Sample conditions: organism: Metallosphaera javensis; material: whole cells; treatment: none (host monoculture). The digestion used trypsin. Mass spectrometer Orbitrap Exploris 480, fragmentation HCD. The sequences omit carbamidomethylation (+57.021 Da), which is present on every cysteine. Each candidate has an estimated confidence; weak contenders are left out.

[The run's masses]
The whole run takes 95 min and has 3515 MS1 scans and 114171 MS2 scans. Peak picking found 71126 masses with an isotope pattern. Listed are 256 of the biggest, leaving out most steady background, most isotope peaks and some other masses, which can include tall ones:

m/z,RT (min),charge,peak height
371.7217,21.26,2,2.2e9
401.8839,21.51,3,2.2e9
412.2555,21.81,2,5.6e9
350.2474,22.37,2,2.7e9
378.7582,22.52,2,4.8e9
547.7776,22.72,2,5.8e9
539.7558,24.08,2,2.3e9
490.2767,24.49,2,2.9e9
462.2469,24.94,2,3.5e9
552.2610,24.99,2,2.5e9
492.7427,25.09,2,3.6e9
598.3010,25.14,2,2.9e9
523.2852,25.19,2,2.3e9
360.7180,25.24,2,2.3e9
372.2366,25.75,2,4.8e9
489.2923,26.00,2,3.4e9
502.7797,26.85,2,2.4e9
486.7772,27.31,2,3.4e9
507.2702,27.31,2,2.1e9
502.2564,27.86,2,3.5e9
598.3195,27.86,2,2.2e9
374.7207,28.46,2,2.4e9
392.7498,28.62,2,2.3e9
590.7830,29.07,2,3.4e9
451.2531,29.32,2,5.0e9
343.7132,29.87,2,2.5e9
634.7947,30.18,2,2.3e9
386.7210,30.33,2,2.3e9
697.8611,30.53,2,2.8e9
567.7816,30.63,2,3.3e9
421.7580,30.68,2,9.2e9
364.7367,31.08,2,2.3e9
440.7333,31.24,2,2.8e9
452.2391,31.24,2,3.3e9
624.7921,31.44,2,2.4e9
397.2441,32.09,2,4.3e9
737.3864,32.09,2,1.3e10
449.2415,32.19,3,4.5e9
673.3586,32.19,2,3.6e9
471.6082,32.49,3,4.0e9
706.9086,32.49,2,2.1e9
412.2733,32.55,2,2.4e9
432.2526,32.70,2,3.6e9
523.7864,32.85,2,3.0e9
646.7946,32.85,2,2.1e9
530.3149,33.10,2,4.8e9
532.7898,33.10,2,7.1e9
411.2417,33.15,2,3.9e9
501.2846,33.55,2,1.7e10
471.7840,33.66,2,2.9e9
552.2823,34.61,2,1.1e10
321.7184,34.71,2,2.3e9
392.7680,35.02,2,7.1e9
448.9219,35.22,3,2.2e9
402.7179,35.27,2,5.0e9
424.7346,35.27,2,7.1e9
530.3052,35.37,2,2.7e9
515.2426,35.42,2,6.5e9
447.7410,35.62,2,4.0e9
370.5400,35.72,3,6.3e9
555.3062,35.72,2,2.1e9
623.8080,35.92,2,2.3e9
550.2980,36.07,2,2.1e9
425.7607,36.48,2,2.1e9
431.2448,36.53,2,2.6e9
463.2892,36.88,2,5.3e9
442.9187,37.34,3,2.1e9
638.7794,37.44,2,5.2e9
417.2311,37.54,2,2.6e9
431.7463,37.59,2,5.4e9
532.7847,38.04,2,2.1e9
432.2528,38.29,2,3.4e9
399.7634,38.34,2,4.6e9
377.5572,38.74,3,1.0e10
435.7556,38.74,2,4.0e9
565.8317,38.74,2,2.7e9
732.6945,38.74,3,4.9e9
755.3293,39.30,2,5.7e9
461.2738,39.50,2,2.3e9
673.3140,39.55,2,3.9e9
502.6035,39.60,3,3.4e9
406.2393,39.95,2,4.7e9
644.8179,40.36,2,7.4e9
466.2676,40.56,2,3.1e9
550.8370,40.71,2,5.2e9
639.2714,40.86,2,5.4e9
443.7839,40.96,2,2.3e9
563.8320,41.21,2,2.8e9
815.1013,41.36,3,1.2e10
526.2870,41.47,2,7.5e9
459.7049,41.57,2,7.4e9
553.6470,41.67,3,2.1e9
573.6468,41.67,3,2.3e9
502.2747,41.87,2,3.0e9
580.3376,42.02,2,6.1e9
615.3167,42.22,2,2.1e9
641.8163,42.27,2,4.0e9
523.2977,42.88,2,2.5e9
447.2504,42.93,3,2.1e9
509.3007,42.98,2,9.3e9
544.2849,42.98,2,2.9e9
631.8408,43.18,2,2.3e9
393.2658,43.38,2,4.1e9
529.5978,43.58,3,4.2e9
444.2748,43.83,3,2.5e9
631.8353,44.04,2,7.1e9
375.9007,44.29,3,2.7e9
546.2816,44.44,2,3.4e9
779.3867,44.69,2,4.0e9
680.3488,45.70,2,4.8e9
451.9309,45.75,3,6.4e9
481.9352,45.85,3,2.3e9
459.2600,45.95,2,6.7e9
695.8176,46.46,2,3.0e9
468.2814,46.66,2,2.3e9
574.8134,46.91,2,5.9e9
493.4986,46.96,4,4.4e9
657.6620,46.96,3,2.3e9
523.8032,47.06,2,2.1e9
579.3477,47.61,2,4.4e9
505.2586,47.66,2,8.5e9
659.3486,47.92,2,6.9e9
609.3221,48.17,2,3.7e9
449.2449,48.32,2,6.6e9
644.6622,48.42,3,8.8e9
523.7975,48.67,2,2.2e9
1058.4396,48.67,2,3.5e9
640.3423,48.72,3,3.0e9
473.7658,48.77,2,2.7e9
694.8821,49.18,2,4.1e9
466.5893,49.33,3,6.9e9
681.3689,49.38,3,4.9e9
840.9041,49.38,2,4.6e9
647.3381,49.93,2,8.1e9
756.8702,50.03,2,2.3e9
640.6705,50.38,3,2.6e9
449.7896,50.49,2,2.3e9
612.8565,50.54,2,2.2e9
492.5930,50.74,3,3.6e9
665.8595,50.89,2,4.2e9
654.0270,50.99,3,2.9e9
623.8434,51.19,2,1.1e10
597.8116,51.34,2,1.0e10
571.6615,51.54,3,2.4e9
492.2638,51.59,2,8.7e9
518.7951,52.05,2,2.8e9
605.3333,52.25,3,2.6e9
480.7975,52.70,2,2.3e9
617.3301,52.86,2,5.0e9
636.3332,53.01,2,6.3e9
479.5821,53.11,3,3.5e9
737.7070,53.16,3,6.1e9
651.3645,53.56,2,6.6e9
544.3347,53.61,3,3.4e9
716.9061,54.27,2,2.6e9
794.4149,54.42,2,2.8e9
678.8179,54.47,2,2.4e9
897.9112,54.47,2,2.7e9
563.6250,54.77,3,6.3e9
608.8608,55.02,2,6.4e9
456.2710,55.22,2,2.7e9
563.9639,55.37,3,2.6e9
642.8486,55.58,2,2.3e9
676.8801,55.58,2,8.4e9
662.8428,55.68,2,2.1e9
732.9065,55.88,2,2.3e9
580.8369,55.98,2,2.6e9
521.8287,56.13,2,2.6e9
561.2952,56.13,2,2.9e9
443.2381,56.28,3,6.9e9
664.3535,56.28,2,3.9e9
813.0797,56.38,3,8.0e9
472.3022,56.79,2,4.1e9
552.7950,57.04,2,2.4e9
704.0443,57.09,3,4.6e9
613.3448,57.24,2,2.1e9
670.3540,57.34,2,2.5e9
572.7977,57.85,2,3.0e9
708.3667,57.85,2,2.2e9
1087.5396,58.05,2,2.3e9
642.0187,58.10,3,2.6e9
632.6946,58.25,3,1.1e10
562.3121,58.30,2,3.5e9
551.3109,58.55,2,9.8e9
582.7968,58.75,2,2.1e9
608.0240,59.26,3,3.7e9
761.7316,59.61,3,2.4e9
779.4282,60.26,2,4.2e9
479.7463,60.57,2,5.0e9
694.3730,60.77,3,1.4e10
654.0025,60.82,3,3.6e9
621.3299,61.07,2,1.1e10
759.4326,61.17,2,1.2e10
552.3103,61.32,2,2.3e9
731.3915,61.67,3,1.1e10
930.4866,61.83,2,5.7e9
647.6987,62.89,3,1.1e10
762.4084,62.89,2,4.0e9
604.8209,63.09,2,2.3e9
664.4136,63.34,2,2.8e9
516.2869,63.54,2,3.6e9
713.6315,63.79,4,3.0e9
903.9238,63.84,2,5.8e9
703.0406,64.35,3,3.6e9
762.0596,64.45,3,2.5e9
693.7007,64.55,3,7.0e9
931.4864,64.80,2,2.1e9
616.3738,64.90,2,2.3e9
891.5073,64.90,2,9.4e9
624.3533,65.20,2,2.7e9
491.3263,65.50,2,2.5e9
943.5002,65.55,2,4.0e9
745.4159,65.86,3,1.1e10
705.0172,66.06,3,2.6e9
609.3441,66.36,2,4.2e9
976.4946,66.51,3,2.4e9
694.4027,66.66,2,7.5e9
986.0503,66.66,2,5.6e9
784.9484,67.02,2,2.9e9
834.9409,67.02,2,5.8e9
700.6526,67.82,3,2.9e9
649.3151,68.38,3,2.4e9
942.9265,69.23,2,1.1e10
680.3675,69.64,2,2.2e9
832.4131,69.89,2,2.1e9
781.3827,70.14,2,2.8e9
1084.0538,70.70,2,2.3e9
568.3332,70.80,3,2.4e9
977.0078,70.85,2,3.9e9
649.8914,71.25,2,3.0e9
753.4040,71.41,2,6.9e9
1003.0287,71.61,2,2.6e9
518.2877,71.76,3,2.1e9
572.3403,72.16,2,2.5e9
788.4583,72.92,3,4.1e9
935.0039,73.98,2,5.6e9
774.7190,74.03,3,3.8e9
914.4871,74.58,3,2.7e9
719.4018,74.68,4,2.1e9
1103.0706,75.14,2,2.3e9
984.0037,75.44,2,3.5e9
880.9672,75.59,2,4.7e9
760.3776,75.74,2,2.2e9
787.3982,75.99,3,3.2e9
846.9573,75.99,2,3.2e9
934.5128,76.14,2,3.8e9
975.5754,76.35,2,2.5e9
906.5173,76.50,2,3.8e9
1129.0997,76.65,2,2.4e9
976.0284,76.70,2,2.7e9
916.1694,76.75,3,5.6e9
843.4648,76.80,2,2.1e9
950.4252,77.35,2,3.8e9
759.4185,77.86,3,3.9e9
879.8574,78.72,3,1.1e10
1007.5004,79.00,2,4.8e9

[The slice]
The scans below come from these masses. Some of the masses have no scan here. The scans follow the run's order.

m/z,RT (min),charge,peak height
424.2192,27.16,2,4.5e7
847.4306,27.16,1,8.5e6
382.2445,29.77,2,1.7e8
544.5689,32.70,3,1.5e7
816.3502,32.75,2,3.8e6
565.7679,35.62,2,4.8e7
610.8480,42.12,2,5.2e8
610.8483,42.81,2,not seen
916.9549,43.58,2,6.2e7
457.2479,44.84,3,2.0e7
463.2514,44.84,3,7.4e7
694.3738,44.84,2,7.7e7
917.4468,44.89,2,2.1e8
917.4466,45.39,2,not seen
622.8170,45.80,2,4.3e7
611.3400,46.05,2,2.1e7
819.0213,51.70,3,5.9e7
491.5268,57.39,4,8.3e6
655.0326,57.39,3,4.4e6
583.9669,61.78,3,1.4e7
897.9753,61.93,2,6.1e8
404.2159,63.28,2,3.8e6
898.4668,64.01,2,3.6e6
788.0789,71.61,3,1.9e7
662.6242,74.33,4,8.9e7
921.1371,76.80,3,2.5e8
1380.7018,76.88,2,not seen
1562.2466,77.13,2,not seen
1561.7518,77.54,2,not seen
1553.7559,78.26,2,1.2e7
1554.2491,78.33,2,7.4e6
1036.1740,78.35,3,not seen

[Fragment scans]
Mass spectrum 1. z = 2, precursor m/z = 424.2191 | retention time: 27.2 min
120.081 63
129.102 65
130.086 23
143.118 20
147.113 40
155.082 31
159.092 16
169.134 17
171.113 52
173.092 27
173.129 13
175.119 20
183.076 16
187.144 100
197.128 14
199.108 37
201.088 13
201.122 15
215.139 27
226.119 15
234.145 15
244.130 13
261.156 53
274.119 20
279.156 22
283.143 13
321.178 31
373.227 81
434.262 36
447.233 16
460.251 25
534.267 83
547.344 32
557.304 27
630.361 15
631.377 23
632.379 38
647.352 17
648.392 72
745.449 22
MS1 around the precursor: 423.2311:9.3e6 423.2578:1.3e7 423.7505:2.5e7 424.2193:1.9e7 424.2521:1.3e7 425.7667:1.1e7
Top candidate: EAISWNK
Assignment confidence: probable, 90%
Annotation:
129.102 → y1-H2O
130.086 → y1-NH3
147.113 → y1
159.092 → immonium W
173.092 → a2
183.076 → b2-H2O
201.088 → b2
244.130 → y2-NH3
261.156 → y2
447.233 → y3
534.267 → y4
647.352 → y5

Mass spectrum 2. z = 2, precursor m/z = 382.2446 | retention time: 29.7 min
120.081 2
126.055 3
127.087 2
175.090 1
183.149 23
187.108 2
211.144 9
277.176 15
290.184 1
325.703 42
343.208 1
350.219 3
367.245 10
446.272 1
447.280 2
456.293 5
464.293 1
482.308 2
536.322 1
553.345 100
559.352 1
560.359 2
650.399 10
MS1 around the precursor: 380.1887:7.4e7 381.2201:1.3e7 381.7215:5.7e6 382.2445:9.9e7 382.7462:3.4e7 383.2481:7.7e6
Top candidate: LPPLRPA
Assignment confidence: probable, 90%
Annotation:
183.149 → a2
187.108 → y2
211.144 → b2
277.176 → y5(2+)
290.184 → b3-H2O
325.703 → y6(2+)
343.208 → y3
367.245 → int PLR
456.293 → y4
536.322 → y5-NH3
553.345 → y5
560.359 → b5-NH3
650.399 → y6

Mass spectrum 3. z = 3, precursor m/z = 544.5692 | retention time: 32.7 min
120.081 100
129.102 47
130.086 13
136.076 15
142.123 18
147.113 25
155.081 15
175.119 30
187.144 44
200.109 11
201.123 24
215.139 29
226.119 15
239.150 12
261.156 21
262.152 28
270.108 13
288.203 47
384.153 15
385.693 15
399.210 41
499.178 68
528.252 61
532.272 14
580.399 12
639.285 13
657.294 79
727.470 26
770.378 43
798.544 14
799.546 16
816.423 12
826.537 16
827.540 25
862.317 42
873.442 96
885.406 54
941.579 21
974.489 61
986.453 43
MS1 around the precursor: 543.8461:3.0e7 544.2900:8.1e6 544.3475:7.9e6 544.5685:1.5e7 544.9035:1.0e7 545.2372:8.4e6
Top candidate: PGDNDFTDLEEHSR
Assignment confidence: secure, 99%
Annotation:
120.081 → immonium F
155.081 → b2
175.119 → y1
200.109 → y3(2+)
262.152 → y2
270.108 → b3
384.153 → b4
385.693 → y6(2+)
399.210 → y3
499.178 → b5
528.252 → y4
639.285 → y5-H2O
657.294 → y5
770.378 → y6
862.317 → b8
885.406 → y7
986.453 → y8

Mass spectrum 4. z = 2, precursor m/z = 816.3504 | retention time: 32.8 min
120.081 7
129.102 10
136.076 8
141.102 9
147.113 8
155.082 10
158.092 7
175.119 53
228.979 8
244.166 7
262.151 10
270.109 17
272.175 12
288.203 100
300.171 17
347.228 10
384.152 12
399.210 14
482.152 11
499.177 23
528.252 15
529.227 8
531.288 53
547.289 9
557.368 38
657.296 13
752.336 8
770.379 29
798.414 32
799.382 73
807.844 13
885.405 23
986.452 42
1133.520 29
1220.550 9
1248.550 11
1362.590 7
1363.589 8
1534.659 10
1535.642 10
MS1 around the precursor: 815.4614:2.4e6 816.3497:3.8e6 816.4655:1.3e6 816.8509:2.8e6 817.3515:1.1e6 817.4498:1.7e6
Same neutral mass as scan 3, in a different charge state and at about the same time. Shared peaks include that scan's y1, y2, y3, y4, y5, y6, y7 and y8.
Top candidate: PGDNDFTDLEEHSR
Assignment confidence: secure, 99%
Annotation:
120.081 → immonium F
155.082 → b2
158.092 → y1-NH3
175.119 → y1
262.151 → y2
270.109 → b3
384.152 → b4
399.210 → y3
482.152 → b5-NH3
499.177 → b5
528.252 → y4
657.296 → y5
770.379 → y6
807.844 → p-NH3(2+)
885.405 → y7
986.452 → y8
1133.520 → y9
1248.550 → y10
1362.590 → y11
1363.589 → y11 M+1

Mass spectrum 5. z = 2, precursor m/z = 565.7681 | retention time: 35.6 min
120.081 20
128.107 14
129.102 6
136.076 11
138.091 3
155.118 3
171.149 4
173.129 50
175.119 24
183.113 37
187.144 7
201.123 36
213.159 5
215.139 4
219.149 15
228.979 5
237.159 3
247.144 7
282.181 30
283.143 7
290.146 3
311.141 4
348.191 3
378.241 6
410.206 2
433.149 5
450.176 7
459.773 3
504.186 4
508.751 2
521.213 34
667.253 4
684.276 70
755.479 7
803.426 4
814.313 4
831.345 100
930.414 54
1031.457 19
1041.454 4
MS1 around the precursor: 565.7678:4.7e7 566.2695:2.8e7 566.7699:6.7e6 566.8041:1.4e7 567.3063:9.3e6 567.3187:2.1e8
Top candidate: VTVFYACDR
Assignment confidence: secure, 99%
Annotation:
120.081 → immonium F
136.076 → immonium Y
173.129 → a2
175.119 → y1
183.113 → b2-H2O
201.123 → b2
219.149 → int VF-CO
247.144 → int VF
282.181 → b3-H2O
283.143 → int FY-CO
290.146 → y2
311.141 → int FY
348.191 → int TVF
410.206 → int VFY
433.149 → y3-NH3
450.176 → y3
504.186 → y4-NH3
521.213 → y4
667.253 → y5-NH3
684.276 → y5
814.313 → y6-NH3
831.345 → y6
930.414 → y7
1031.457 → y8

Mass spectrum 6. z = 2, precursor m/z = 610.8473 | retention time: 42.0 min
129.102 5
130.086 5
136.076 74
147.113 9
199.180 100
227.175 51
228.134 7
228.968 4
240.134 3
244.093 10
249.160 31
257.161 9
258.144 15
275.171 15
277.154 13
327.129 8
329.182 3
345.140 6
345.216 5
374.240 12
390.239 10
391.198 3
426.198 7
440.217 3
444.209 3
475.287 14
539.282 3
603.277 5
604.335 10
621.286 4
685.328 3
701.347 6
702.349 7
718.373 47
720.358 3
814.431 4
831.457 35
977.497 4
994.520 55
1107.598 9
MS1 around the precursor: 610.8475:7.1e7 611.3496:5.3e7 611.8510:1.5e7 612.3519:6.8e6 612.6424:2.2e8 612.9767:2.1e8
Top candidate: LLYLNETVQK
Assignment confidence: secure, 99%
Annotation:
129.102 → y1-H2O
130.086 → y1-NH3
136.076 → immonium Y
147.113 → y1
199.180 → a2
227.175 → b2
228.134 → int LN
244.093 → int NE
249.160 → int LY-CO
257.161 → y2-H2O
258.144 → y2-NH3
275.171 → y2
277.154 → int LY
327.129 → int NET-H2O
329.182 → int TVQ
345.140 → int NET
374.240 → y3
390.239 → b3
391.198 → int YLN
444.209 → int NETV
475.287 → y4
604.335 → y5
701.347 → y6-NH3
718.373 → y6
814.431 → y7-NH3
831.457 → y7
977.497 → y8-NH3
994.520 → y8
1107.598 → y9

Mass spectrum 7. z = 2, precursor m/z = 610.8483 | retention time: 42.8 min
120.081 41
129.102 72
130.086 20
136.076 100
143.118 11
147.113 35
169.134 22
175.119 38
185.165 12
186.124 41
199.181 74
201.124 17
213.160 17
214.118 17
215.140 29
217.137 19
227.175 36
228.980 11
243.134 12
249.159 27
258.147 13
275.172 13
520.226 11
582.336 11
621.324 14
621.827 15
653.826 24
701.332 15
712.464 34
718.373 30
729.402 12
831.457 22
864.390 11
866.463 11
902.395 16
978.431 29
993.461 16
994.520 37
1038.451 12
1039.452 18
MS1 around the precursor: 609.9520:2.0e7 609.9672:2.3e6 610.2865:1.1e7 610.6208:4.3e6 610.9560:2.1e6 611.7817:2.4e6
Same precursor as scan 6. Shared peaks include that scan's b2, y1, y2, y6, y7 and y8.
Top candidate: LLYLNETVQK
Assignment confidence: secure, 99%
Annotation:
129.102 → y1-H2O
130.086 → y1-NH3
136.076 → immonium Y
147.113 → y1
199.181 → a2
227.175 → b2
258.147 → y2-NH3
275.172 → y2
718.373 → y6
831.457 → y7
994.520 → y8

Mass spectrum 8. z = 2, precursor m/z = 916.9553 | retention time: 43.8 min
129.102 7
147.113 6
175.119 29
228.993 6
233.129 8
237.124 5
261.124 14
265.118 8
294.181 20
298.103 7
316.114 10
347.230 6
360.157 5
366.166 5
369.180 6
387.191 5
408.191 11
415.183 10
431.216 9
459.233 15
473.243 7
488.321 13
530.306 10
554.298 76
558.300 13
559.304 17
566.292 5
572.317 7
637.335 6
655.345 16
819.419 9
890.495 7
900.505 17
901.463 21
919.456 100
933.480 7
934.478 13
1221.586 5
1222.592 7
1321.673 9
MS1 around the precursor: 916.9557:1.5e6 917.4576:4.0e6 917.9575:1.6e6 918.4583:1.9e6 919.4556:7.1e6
Top candidate: EADVVVDATPNGVGAQYK
Assignment confidence: probable, 90%
Annotation:
129.102 → y1-H2O
147.113 → y1
298.103 → b3-H2O
316.114 → b3
415.183 → b4
566.292 → y5
933.480 → y9

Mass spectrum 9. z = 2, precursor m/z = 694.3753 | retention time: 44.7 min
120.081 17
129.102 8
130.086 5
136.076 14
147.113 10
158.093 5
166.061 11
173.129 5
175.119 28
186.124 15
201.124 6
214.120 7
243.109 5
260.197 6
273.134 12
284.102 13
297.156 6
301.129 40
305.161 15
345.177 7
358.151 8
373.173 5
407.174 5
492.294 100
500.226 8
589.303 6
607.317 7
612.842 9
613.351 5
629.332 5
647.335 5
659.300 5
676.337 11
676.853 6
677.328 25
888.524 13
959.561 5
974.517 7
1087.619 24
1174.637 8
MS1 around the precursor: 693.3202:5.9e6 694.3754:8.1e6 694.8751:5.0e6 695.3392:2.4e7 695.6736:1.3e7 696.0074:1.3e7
Top candidate: YHGAAPSLSMLIK
Assignment confidence: secure, 99%
Annotation:
129.102 → y1-H2O
130.086 → y1-NH3
136.076 → immonium Y
147.113 → y1
260.197 → y2
273.134 → a2
297.156 → int GAAP
301.129 → b2
358.151 → b3
500.226 → b5
612.842 → y12(2+)
629.332 → int PSLSML
888.524 → y8
959.561 → y9
1087.619 → y11

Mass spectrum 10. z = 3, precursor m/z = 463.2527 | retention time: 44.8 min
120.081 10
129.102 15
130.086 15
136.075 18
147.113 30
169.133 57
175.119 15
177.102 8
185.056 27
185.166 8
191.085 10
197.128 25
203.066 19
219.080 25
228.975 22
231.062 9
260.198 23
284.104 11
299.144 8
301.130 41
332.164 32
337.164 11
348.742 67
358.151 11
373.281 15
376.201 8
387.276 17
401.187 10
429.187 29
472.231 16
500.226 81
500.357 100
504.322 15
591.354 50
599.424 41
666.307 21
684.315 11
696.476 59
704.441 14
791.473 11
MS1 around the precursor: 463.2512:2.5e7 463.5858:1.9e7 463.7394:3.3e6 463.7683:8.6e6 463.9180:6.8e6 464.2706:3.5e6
Same neutral mass as scan 9, at another charge and at about the same time. Shared peaks include that scan's b2, b3, b5, y1 and y2.
Top candidate: YHGAAPSLSMLIK
Assignment confidence: secure, 99%
Annotation:
129.102 → y1-H2O
130.086 → y1-NH3
136.075 → immonium Y
147.113 → y1
260.198 → y2
299.144 → b6(2+)
301.130 → b2
332.164 → int LSM
337.164 → int HGAA
358.151 → b3
373.281 → y3
429.187 → b4
472.231 → a5
500.226 → b5
504.322 → y4
591.354 → y5
666.307 → b7-H2O
684.315 → b7
704.441 → y6
791.473 → y7

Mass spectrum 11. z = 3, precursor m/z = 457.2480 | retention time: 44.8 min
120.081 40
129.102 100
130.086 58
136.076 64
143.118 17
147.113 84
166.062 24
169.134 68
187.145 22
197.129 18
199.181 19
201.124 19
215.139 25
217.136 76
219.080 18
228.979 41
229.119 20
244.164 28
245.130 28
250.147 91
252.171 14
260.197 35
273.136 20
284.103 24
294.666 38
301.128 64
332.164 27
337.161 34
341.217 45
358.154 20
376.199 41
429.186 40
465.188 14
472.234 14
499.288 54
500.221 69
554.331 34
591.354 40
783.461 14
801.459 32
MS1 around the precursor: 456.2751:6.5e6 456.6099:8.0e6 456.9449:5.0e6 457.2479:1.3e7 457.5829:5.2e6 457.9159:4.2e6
Relative to scan 9, this peptide measures about 18.01 Da lighter. Shared peaks include that scan's b2, b3, b5, y1 and y2.
Top candidate: YHGAAPS[-18.0106]LSMLIK
Assignment confidence: probable, 85%
Annotation:
129.102 → y1-H2O
130.086 → y1-NH3
136.076 → immonium Y
147.113 → y1
187.145 → y3(2+)
260.197 → y2
273.136 → a2
301.128 → b2
332.164 → int LSM
337.161 → int HGAA
358.154 → b3
429.186 → b4
472.234 → a5
500.221 → b5
591.354 → y5

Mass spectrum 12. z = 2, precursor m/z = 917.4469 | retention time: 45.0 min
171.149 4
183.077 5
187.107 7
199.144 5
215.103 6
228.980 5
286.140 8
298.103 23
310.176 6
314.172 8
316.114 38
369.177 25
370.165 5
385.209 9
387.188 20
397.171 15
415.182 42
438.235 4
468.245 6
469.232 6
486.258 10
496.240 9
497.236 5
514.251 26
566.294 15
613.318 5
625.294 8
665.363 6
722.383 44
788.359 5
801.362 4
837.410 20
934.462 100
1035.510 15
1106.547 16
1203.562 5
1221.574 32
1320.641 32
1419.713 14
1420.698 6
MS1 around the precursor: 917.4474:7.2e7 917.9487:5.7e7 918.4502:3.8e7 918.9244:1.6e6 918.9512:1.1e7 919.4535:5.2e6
Compared with scan 8, the neutral mass is about 0.98 Da heavier. The peaks in common include that scan's b3, b4 and y5. Shifted by that mass: scan 8's y9 to 934.462.
Top candidate: EADVVVDATPN[+0.9840]GVGAQYK
Assignment confidence: secure, 99%
Annotation:
171.149 → int VV-CO
183.077 → b2-H2O
187.107 → int DV-CO
199.144 → int VV
215.103 → int DV
286.140 → int ADV
298.103 → b3-H2O
310.176 → y2
314.172 → int DVV
316.114 → b3
369.177 → int PN[+0.9840]GV
385.209 → int ADVV
387.188 → a4
397.171 → b4-H2O
415.182 → b4
438.235 → y3
486.258 → a5
496.240 → b5-H2O
497.236 → int PN[+0.9840]GVGA
514.251 → b5
566.294 → y5
613.318 → b6
665.363 → y6
722.383 → y7
837.410 → y8
934.462 → y9
1035.510 → y10
1106.547 → y11
1203.562 → y12-H2O
1221.574 → y12
1320.641 → y13
1419.713 → y14

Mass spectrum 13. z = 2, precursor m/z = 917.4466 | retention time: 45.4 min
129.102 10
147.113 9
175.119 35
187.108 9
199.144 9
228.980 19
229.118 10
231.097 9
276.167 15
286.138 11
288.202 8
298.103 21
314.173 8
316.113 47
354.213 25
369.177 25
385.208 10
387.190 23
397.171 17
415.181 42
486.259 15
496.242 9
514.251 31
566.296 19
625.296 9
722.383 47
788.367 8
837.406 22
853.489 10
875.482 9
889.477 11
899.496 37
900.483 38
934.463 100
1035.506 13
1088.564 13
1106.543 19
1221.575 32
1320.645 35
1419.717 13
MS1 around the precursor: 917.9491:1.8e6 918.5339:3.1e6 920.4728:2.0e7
Same precursor as scan 12 and at about the same time. The peaks in common include scan 12's y7, y8, y9, y10, y11, y12, y13 and y14.
Top candidate: EADVVVDATPN[+0.9840]GVGAQYK
Assignment confidence: secure, 99%
Annotation:
129.102 → y1-H2O
147.113 → y1
199.144 → int VV
286.138 → int ADV
298.103 → b3-H2O
314.173 → int DVV
316.113 → b3
369.177 → int PN[+0.9840]GV
385.208 → int ADVV
387.190 → a4
397.171 → b4-H2O
415.181 → b4
486.259 → a5
496.242 → b5-H2O
514.251 → b5
566.296 → y5
722.383 → y7
837.406 → y8
934.463 → y9
1035.506 → y10
1106.543 → y11
1221.575 → y12
1320.645 → y13
1419.717 → y14

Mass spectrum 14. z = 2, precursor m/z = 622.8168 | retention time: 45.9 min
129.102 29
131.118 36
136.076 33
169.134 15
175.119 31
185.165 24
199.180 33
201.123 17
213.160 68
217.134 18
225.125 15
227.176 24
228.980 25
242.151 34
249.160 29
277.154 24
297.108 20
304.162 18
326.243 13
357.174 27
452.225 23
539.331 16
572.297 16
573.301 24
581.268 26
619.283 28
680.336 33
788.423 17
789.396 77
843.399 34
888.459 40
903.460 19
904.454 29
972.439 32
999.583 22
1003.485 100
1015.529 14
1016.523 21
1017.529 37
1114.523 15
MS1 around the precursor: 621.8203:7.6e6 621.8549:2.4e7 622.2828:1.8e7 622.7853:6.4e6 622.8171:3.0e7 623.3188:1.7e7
Top candidate: LQDVGIWEER
Assignment confidence: secure, 99%
Annotation:
175.119 → y1
225.125 → b2-NH3
242.151 → b2
304.162 → y2
357.174 → b3
619.283 → y4
789.396 → y6
888.459 → y7
1003.485 → y8
1114.523 → y9-NH3

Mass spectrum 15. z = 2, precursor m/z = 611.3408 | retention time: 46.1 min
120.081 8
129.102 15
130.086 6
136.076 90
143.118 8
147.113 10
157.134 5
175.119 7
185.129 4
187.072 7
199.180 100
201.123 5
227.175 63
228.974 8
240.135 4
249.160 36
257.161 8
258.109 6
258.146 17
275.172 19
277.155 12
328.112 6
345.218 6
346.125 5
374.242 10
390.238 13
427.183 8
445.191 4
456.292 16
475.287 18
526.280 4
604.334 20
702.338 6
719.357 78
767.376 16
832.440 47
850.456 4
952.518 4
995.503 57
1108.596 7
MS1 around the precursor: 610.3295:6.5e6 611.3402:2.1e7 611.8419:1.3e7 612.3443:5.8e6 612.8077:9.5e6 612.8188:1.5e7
Against scan 7, this peptide measures about 0.98 Da heavier. The peaks in common include that scan's b2, y1 and y2. Shifted by that mass: scan 7's y6 to 719.357, y7 to 832.440, y8 to 995.503.
Top candidate: LLYLN[+0.9840]ETVQK
Assignment confidence: secure, 99%
Annotation:
129.102 → y1-H2O
130.086 → y1-NH3
136.076 → immonium Y
147.113 → y1
199.180 → a2
201.123 → int TV
227.175 → b2
249.160 → int LY-CO
257.161 → y2-H2O
258.146 → y2-NH3
275.172 → y2
277.155 → int LY
328.112 → int N[+0.9840]ET-H2O
346.125 → int N[+0.9840]ET
374.242 → y3
390.238 → b3
445.191 → int N[+0.9840]ETV
475.287 → y4
604.334 → y5
719.357 → y6
832.440 → y7
995.503 → y8
1108.596 → y9

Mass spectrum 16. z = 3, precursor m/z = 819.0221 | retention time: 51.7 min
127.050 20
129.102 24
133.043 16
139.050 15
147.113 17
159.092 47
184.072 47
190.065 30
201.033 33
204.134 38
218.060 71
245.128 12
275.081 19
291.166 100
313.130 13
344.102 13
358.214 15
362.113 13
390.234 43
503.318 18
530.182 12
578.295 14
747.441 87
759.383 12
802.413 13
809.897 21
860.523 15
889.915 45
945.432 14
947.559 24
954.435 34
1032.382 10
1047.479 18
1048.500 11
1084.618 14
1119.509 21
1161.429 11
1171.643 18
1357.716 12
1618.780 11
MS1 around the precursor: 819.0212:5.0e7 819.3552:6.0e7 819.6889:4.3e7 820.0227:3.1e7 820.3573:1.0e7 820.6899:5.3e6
Top candidate: GCGSWECTCGESHSLPFLVSGK
Assignment confidence: secure, 99%
Annotation:
129.102 → y1-H2O
133.043 → immonium C(cam)
147.113 → y1
159.092 → immonium W
190.065 → a2
204.134 → y2
218.060 → b2
245.128 → int PF
275.081 → b3
291.166 → y3
344.102 → b4-H2O
358.214 → int LPF
362.113 → b4
390.234 → y4
503.318 → y5
530.182 → b5-H2O
747.441 → y7
759.383 → y14(2+)
809.897 → y15(2+)
860.523 → y8
889.915 → y16(2+)
945.432 → y17-H2O(2+)
947.559 → y9
954.435 → y17(2+)
1047.479 → y18(2+)
1084.618 → y10
1119.509 → y20(2+)
1171.643 → y11
1357.716 → y13
1618.780 → y15

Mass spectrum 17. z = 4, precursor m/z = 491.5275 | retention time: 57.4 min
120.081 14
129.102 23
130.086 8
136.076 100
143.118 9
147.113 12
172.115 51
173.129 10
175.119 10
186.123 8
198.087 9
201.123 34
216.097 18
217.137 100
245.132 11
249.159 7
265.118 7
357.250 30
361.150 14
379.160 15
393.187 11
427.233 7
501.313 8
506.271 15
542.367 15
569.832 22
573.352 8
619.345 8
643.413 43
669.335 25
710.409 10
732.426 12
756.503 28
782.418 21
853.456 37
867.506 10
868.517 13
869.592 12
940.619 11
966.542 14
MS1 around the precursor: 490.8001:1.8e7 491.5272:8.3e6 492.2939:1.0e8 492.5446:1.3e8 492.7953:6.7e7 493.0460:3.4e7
Top candidate: KALGNQQAESILHWLVR
Assignment confidence: uncertain, 60%
Annotation:
175.119 → y1
573.352 → y4
710.409 → y5
Probably mixed in: MIPSHAIYLALLTGKPIK/4 at m/z 492.29, with y1 147.113, b2 245.132, y3 357.250, y5 542.367, y6 643.413, y9 940.619

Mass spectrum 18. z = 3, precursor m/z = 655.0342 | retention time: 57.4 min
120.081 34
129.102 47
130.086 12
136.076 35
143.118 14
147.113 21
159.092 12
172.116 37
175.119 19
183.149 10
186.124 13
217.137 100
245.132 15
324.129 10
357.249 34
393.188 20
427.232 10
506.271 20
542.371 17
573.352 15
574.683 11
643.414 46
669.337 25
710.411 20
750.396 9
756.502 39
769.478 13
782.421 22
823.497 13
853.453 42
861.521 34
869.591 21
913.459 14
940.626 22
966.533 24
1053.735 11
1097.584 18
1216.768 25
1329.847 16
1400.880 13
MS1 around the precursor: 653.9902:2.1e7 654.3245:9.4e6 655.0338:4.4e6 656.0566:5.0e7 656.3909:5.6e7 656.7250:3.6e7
Top candidate: KALGNQQAESILHWLVR
Assignment confidence: probable, 90%
Annotation:
159.092 → immonium W
175.119 → y1
573.352 → y4
710.411 → y5
823.497 → y6

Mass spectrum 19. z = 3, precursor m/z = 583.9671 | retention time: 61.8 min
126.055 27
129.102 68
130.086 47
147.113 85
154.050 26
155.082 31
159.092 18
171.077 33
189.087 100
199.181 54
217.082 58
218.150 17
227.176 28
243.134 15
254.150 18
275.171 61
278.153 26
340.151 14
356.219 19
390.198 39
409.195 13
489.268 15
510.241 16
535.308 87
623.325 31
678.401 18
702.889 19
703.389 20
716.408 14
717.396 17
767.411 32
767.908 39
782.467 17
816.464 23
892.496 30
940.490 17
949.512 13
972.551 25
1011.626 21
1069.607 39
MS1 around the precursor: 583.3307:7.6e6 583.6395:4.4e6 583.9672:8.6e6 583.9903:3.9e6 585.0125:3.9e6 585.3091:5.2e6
Top candidate: SEEADRINLVLTMMK
Assignment confidence: secure, 99%
Annotation:
129.102 → y1-H2O
130.086 → y1-NH3
147.113 → y1
189.087 → a2
217.082 → b2
278.153 → y2
409.195 → y3
510.241 → y4
623.325 → y5
702.889 → y12(2+)
703.389 → y12(2+) M+1
767.411 → y13(2+)
767.908 → y13(2+) M+1
949.512 → y8

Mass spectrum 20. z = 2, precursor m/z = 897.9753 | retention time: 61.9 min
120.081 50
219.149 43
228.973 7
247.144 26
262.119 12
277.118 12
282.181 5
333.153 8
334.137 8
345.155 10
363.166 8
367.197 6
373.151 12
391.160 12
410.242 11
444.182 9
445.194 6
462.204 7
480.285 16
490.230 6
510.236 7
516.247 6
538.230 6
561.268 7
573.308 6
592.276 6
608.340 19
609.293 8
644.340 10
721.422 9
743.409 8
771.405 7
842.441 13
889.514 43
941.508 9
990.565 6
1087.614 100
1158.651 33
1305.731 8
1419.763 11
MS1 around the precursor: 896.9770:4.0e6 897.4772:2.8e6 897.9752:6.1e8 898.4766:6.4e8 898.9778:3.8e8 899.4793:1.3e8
Top candidate: VFEGGFAPTPALQYAVK
Assignment confidence: secure, 99%
Annotation:
120.081 → immonium F
219.149 → a2
247.144 → b2
262.119 → int GGF
277.118 → int FE
282.181 → int PAL
334.137 → int FEG
363.166 → int QYA
367.197 → int APTP
391.160 → int FEGG
410.242 → int PALQ
480.285 → y4
490.230 → b5
608.340 → y5
644.340 → int PALQYA
721.422 → y6
889.514 → y8
990.565 → y9
1087.614 → y10
1158.651 → y11
1305.731 → y12
1419.763 → y14

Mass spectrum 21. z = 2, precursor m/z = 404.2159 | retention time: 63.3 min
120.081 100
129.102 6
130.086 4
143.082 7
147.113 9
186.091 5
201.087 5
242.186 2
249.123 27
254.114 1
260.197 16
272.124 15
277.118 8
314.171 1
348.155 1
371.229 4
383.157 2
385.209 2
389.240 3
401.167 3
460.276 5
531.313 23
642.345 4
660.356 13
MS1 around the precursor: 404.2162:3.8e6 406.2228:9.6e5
Top candidate: FEAAELK
Assignment confidence: secure, 99%
Annotation:
120.081 → immonium F
129.102 → y1-H2O
130.086 → y1-NH3
143.082 → int AA
147.113 → y1
201.087 → int EA
242.186 → y2-H2O
249.123 → a2
254.114 → int EAA-H2O
260.197 → y2
272.124 → int EAA
277.118 → b2
314.171 → int AEL
348.155 → b3
371.229 → y3-H2O
385.209 → int AAEL
389.240 → y3
401.167 → int EAAE
460.276 → y4
531.313 → y5
642.345 → y6-H2O
660.356 → y6

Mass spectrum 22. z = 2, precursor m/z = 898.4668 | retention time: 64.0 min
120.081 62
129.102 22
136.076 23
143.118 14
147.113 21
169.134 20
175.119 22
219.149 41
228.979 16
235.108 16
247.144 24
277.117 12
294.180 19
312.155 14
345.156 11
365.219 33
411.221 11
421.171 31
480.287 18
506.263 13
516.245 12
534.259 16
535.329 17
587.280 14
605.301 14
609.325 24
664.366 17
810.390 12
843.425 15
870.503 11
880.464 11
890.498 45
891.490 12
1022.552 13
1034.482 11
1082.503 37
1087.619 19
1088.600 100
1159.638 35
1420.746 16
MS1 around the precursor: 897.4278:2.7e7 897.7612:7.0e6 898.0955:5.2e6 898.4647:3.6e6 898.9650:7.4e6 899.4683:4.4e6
Relative to scan 20, the neutral mass is about 0.98 Da heavier. The peaks in common include that scan's b2. Shifted by that mass: scan 20's y5 to 609.325, y8 to 890.498, y10 to 1088.600, y11 to 1159.638, y14 to 1420.746.
Top candidate: VFEGGFAPTPALQ[+0.9840]YAVK
Assignment confidence: secure, 99%
Annotation:
120.081 → immonium F
129.102 → y1-H2O
136.076 → immonium Y
147.113 → y1
219.149 → a2
235.108 → int YA
247.144 → b2
277.117 → int FE
411.221 → int PALQ[+0.9840]
609.325 → y5
890.498 → y8
1088.600 → y10
1159.638 → y11
1420.746 → y14

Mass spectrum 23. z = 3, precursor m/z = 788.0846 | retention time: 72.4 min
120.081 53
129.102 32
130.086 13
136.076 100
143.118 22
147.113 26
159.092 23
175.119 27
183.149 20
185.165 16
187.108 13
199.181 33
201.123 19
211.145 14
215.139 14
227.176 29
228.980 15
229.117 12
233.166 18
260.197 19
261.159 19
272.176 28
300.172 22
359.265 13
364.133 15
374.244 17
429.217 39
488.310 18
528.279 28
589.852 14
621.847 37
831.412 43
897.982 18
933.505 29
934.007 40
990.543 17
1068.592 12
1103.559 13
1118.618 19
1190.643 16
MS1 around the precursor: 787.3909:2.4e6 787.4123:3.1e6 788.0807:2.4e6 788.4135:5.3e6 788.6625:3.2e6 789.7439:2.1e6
Top candidate: IIFLVDPENMGMAIGK[+14.0157]GGMNIK
Assignment confidence: outside chance, 30%
Annotation:
120.081 → immonium F
129.102 → y1-H2O
130.086 → y1-NH3
147.113 → y1
199.181 → a2
227.176 → b2
260.197 → y2
374.244 → b3
831.412 → y16(2+)
1190.643 → y12

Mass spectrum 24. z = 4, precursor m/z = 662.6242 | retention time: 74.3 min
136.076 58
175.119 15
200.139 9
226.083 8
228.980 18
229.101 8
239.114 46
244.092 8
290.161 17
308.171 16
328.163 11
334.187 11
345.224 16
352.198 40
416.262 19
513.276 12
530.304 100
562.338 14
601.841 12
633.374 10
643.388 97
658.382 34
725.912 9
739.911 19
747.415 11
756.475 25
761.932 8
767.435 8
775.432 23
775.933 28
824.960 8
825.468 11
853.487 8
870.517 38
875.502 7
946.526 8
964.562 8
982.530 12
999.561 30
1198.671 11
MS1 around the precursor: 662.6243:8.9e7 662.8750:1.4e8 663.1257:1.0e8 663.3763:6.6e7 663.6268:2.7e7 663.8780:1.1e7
Top candidate: no peptide assigned

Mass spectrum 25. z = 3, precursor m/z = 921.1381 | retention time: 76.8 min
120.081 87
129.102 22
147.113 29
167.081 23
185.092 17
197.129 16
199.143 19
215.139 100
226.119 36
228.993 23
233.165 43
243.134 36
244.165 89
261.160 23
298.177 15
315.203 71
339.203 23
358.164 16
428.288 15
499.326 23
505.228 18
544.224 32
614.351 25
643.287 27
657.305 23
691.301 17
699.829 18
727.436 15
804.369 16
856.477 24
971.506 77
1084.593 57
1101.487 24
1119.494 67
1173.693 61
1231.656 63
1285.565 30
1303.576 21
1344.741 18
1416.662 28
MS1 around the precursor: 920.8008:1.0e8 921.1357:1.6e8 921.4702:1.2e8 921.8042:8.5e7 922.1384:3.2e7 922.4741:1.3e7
Top candidate: EIFDDADKNAPSIIFIDEIDAIAPK at M+1
Assignment confidence: secure, 99%
Annotation:
120.081 → immonium F
129.102 → y1-H2O
147.113 → y1
167.081 → int PS-H2O
185.092 → int PS
215.139 → a2
233.165 → int IF-CO
243.134 → b2
244.165 → y2
261.160 → int IF
298.177 → y3-NH3
315.203 → y3
358.164 → int IDE
428.288 → y4
499.326 → y5
505.228 → b4
614.351 → y6
643.287 → b12-H2O(2+)
699.829 → b13-H2O(2+)
727.436 → y7
856.477 → y8
971.506 → y9
1084.593 → y10
1101.487 → b10-H2O
1119.494 → b10
1231.656 → y11
1285.565 → b12-H2O
1303.576 → b12
1344.741 → y12
1416.662 → b13

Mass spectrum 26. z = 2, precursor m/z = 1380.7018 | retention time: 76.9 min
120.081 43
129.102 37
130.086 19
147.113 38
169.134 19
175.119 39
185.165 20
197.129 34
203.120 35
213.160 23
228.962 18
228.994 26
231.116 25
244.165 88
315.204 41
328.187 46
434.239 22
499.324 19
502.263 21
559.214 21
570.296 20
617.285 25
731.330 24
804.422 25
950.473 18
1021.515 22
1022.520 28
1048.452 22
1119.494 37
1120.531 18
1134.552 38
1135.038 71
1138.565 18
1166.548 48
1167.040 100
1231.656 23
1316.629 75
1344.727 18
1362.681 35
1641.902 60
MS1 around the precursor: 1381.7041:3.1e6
Top candidate: EIFDDADKNAPSIIFIDEIDAIAPK
Assignment confidence: probable, 90%
Annotation:
120.081 → immonium F
129.102 → y1-H2O
130.086 → y1-NH3
147.113 → y1
244.165 → y2
315.204 → y3
499.324 → y5
1048.452 → b9
1119.494 → b10
1167.040 → b21(2+)
1231.656 → y11
1344.727 → y12
1641.902 → y15

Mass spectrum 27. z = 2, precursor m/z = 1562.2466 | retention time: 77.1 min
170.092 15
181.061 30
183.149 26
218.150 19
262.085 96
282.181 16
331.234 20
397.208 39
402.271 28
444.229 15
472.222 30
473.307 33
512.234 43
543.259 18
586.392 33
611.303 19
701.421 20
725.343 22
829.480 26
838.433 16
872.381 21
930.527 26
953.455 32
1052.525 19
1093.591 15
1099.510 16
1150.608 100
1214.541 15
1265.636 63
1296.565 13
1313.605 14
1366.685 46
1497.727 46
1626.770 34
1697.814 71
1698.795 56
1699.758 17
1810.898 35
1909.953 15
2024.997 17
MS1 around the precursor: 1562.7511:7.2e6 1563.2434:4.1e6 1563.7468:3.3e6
Top candidate: NM[+15.9949]PLADDVNLDVIAEMTN[+0.9840]GYTGADIAALAK
Assignment confidence: secure, 98%
Annotation:
218.150 → y2
262.085 → b2
282.181 → int PLA
331.234 → y3
397.208 → int PLAD
402.271 → y4
444.229 → a4
472.222 → b4
473.307 → y5
512.234 → int PLADD
543.259 → b5
586.392 → y6
611.303 → int PLADDV
701.421 → y7
829.480 → y9
872.381 → b8
930.527 → y10
1093.591 → y11
1099.510 → b10
1150.608 → y12
1214.541 → b11
1265.636 → y13
1296.565 → b12-NH3
1313.605 → b12
1366.685 → y14
1497.727 → b14
1626.770 → b15
1697.814 → y17
1810.898 → y18
1909.953 → y19
2024.997 → y20

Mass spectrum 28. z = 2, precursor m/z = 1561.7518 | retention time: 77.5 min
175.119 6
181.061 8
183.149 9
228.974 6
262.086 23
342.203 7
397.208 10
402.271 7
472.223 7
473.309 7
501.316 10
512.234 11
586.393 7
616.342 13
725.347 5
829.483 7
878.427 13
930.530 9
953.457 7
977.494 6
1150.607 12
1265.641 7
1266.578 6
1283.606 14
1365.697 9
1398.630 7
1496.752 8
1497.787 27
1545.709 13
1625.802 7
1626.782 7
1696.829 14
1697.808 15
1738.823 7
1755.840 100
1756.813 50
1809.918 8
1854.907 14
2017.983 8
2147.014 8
Relative to scan 27, this peptide measures about 0.99 Da lighter. The peaks in common include scan 27's b4, b15, y4, y5, y6, y9, y10 and y12. Moved by the same mass: scan 27's y14 to 1365.697, y17 to 1696.829, y18 to 1809.918.
Top candidate: NM[+15.9949]PLADDVNLDVIAEMTNGYTGADIAALAK
Assignment confidence: probable, 90%
Annotation:
262.086 → b2
397.208 → int PLAD
402.271 → y4
472.223 → b4
473.309 → y5
512.234 → int PLADD
586.393 → y6
829.483 → y9
930.530 → y10
1150.607 → y12
1365.697 → y14
1496.752 → y15
1625.802 → y16
1626.782 → b15
1696.829 → y17
1809.918 → y18

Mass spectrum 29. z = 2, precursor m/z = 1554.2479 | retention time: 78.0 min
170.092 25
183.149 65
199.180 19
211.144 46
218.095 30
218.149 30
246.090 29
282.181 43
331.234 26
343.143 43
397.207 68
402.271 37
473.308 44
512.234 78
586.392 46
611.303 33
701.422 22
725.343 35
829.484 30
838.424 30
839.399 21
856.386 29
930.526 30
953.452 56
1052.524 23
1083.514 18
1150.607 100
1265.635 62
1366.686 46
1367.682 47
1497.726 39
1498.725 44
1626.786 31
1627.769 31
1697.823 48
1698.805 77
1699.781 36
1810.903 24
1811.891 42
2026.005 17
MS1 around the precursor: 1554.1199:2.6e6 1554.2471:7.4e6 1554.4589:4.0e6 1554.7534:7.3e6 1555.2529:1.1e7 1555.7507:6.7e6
Compared with scan 27, the neutral mass is about 16.00 Da lighter. Recurring here: that scan's y6, y7, y9, y10, y12, y13, y14 and y18. Moved by the same mass: that scan's b2 to 246.090, b8 to 856.386, b10 to 1083.514.
Top candidate: NMPLADDVNLDVIAEMTN[+0.9840]GYTGADIAALAK
Assignment confidence: secure, 99%
Annotation:
183.149 → int PL-CO
211.144 → int PL
218.095 → a2
218.149 → y2
246.090 → b2
282.181 → int PLA
331.234 → y3
343.143 → b3
397.207 → int PLAD
402.271 → y4
473.308 → y5
512.234 → int PLADD
586.392 → y6
611.303 → int PLADDV
701.422 → y7
829.484 → y9
856.386 → b8
930.526 → y10
1083.514 → b10
1150.607 → y12
1265.635 → y13
1366.686 → y14
1367.682 → y14 M+1
1497.726 → y15
1498.725 → y15 M+1
1810.903 → y18
1811.891 → y18 M+1

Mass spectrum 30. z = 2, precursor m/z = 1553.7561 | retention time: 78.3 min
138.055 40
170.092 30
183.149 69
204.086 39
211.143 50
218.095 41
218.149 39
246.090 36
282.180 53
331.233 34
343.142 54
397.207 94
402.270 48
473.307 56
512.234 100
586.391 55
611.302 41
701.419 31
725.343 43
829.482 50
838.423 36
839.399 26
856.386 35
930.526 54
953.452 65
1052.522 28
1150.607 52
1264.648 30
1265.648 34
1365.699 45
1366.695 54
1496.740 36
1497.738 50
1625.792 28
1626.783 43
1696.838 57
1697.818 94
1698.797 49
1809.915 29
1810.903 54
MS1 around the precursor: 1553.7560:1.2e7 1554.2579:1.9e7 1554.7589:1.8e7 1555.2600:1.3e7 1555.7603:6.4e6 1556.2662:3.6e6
Against scan 29, the neutral mass is about 0.98 Da lighter. The peaks in common include scan 29's y3, y4, y5, y6, y7, y9, y10 and y12. Shifted by that mass: scan 29's y13 to 1264.648, y14 to 1365.699, y15 to 1496.740, y18 to 1809.915.
Top candidate: NMPLADDVNLDVIAEMTNGYTGADIAALAK
Assignment confidence: secure, 99%
Annotation:
183.149 → int PL-CO
211.143 → int PL
218.095 → a2
218.149 → y2
246.090 → b2
282.180 → int PLA
331.233 → y3
343.142 → b3
397.207 → int PLAD
402.270 → y4
473.307 → y5
512.234 → int PLADD
586.391 → y6
611.302 → int PLADDV
701.419 → y7
829.482 → y9
856.386 → b8
930.526 → y10
1150.607 → y12
1264.648 → y13
1265.648 → y13 M+1
1365.699 → y14
1366.695 → y14 M+1
1496.740 → y15
1497.738 → y15 M+1
1625.792 → y16
1626.783 → y16 M+1
1809.915 → y18

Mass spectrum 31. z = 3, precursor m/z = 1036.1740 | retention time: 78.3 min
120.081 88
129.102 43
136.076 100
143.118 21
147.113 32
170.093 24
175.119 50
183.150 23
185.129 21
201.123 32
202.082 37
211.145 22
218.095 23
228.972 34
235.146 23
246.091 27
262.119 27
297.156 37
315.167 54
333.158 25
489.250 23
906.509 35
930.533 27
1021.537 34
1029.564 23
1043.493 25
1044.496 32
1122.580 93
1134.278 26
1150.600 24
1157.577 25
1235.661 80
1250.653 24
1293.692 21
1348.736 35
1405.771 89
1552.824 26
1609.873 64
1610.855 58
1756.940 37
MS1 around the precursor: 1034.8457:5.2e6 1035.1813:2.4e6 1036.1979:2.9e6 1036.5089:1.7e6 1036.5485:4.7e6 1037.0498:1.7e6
The same neutral mass as scan 30, in a different charge state and at about the same time. The peaks in common include that scan's b2, y10 and y12.
Top candidate: NMPLADDVNLDVIAEMTNGYTGADIAALAK
Assignment confidence: uncertain, 60%
Annotation:
129.102 → y1-H2O
136.076 → immonium Y
147.113 → y1
201.123 → y2-NH3
218.095 → a2
246.091 → b2
930.533 → y10
1150.600 → y12

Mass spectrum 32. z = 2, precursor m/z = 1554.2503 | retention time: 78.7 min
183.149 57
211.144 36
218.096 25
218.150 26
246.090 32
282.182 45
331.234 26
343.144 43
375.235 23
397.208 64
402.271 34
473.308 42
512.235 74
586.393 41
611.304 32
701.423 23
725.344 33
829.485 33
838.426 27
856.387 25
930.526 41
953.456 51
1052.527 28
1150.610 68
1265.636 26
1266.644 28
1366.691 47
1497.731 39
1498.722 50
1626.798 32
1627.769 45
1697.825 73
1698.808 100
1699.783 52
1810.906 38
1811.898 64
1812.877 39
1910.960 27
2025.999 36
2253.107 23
Same precursor as scan 29. Shared peaks include that scan's y7, y9, y10, y12, y13, y14, y15 and y18.
Top candidate: NMPLADDVNLDVIAEMTN[+0.9840]GYTGADIAALAK
Assignment confidence: secure, 99%
Annotation:
183.149 → int PL-CO
211.144 → int PL
218.096 → a2
218.150 → y2
246.090 → b2
282.182 → int PLA
331.234 → y3
343.144 → b3
397.208 → int PLAD
402.271 → y4
473.308 → y5
512.235 → int PLADD
586.393 → y6
611.304 → int PLADDV
701.423 → y7
829.485 → y9
856.387 → b8
930.526 → y10
1150.610 → y12
1265.636 → y13
1266.644 → y13 M+1
1366.691 → y14
1497.731 → y15
1498.722 → y15 M+1
1810.906 → y18
1811.898 → y18 M+1

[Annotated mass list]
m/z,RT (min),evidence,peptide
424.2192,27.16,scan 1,EAISWNK
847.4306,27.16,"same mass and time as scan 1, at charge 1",EAISWNK
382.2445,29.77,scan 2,LPPLRPA
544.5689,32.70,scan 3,PGDNDFTDLEEHSR
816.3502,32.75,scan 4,PGDNDFTDLEEHSR
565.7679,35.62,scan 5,VTVFYACDR
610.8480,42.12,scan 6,LLYLNETVQK
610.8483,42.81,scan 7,LLYLNETVQK
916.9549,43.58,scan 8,EADVVVDATPNGVGAQYK
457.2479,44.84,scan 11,YHGAAPS[-18.0106]LSMLIK
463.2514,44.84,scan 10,YHGAAPSLSMLIK
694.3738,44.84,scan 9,YHGAAPSLSMLIK
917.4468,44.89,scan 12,EADVVVDATPN[+0.9840]GVGAQYK
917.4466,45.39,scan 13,EADVVVDATPN[+0.9840]GVGAQYK
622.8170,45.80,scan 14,LQDVGIWEER
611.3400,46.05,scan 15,LLYLN[+0.9840]ETVQK
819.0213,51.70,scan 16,GCGSWECTCGESHSLPFLVSGK
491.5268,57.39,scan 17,KALGNQQAESILHWLVR (uncertain)
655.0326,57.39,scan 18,KALGNQQAESILHWLVR
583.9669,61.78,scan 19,SEEADRINLVLTMMK
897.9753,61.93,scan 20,VFEGGFAPTPALQYAVK
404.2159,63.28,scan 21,FEAAELK
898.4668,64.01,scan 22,VFEGGFAPTPALQ[+0.9840]YAVK
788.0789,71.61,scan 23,IIFLVDPENMGMAIGK[+14.0157]GGMNIK (only a guess)
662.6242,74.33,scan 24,no label
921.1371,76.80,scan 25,EIFDDADKNAPSIIFIDEIDAIAPK at M+1
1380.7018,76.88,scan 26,EIFDDADKNAPSIIFIDEIDAIAPK
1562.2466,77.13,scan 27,NM[+15.9949]PLADDVNLDVIAEMTN[+0.9840]GYTGADIAALAK
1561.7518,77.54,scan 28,NM[+15.9949]PLADDVNLDVIAEMTNGYTGADIAALAK
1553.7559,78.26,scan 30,NMPLADDVNLDVIAEMTNGYTGADIAALAK
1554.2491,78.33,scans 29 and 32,NMPLADDVNLDVIAEMTN[+0.9840]GYTGADIAALAK
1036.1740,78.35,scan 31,NMPLADDVNLDVIAEMTNGYTGADIAALAK (uncertain)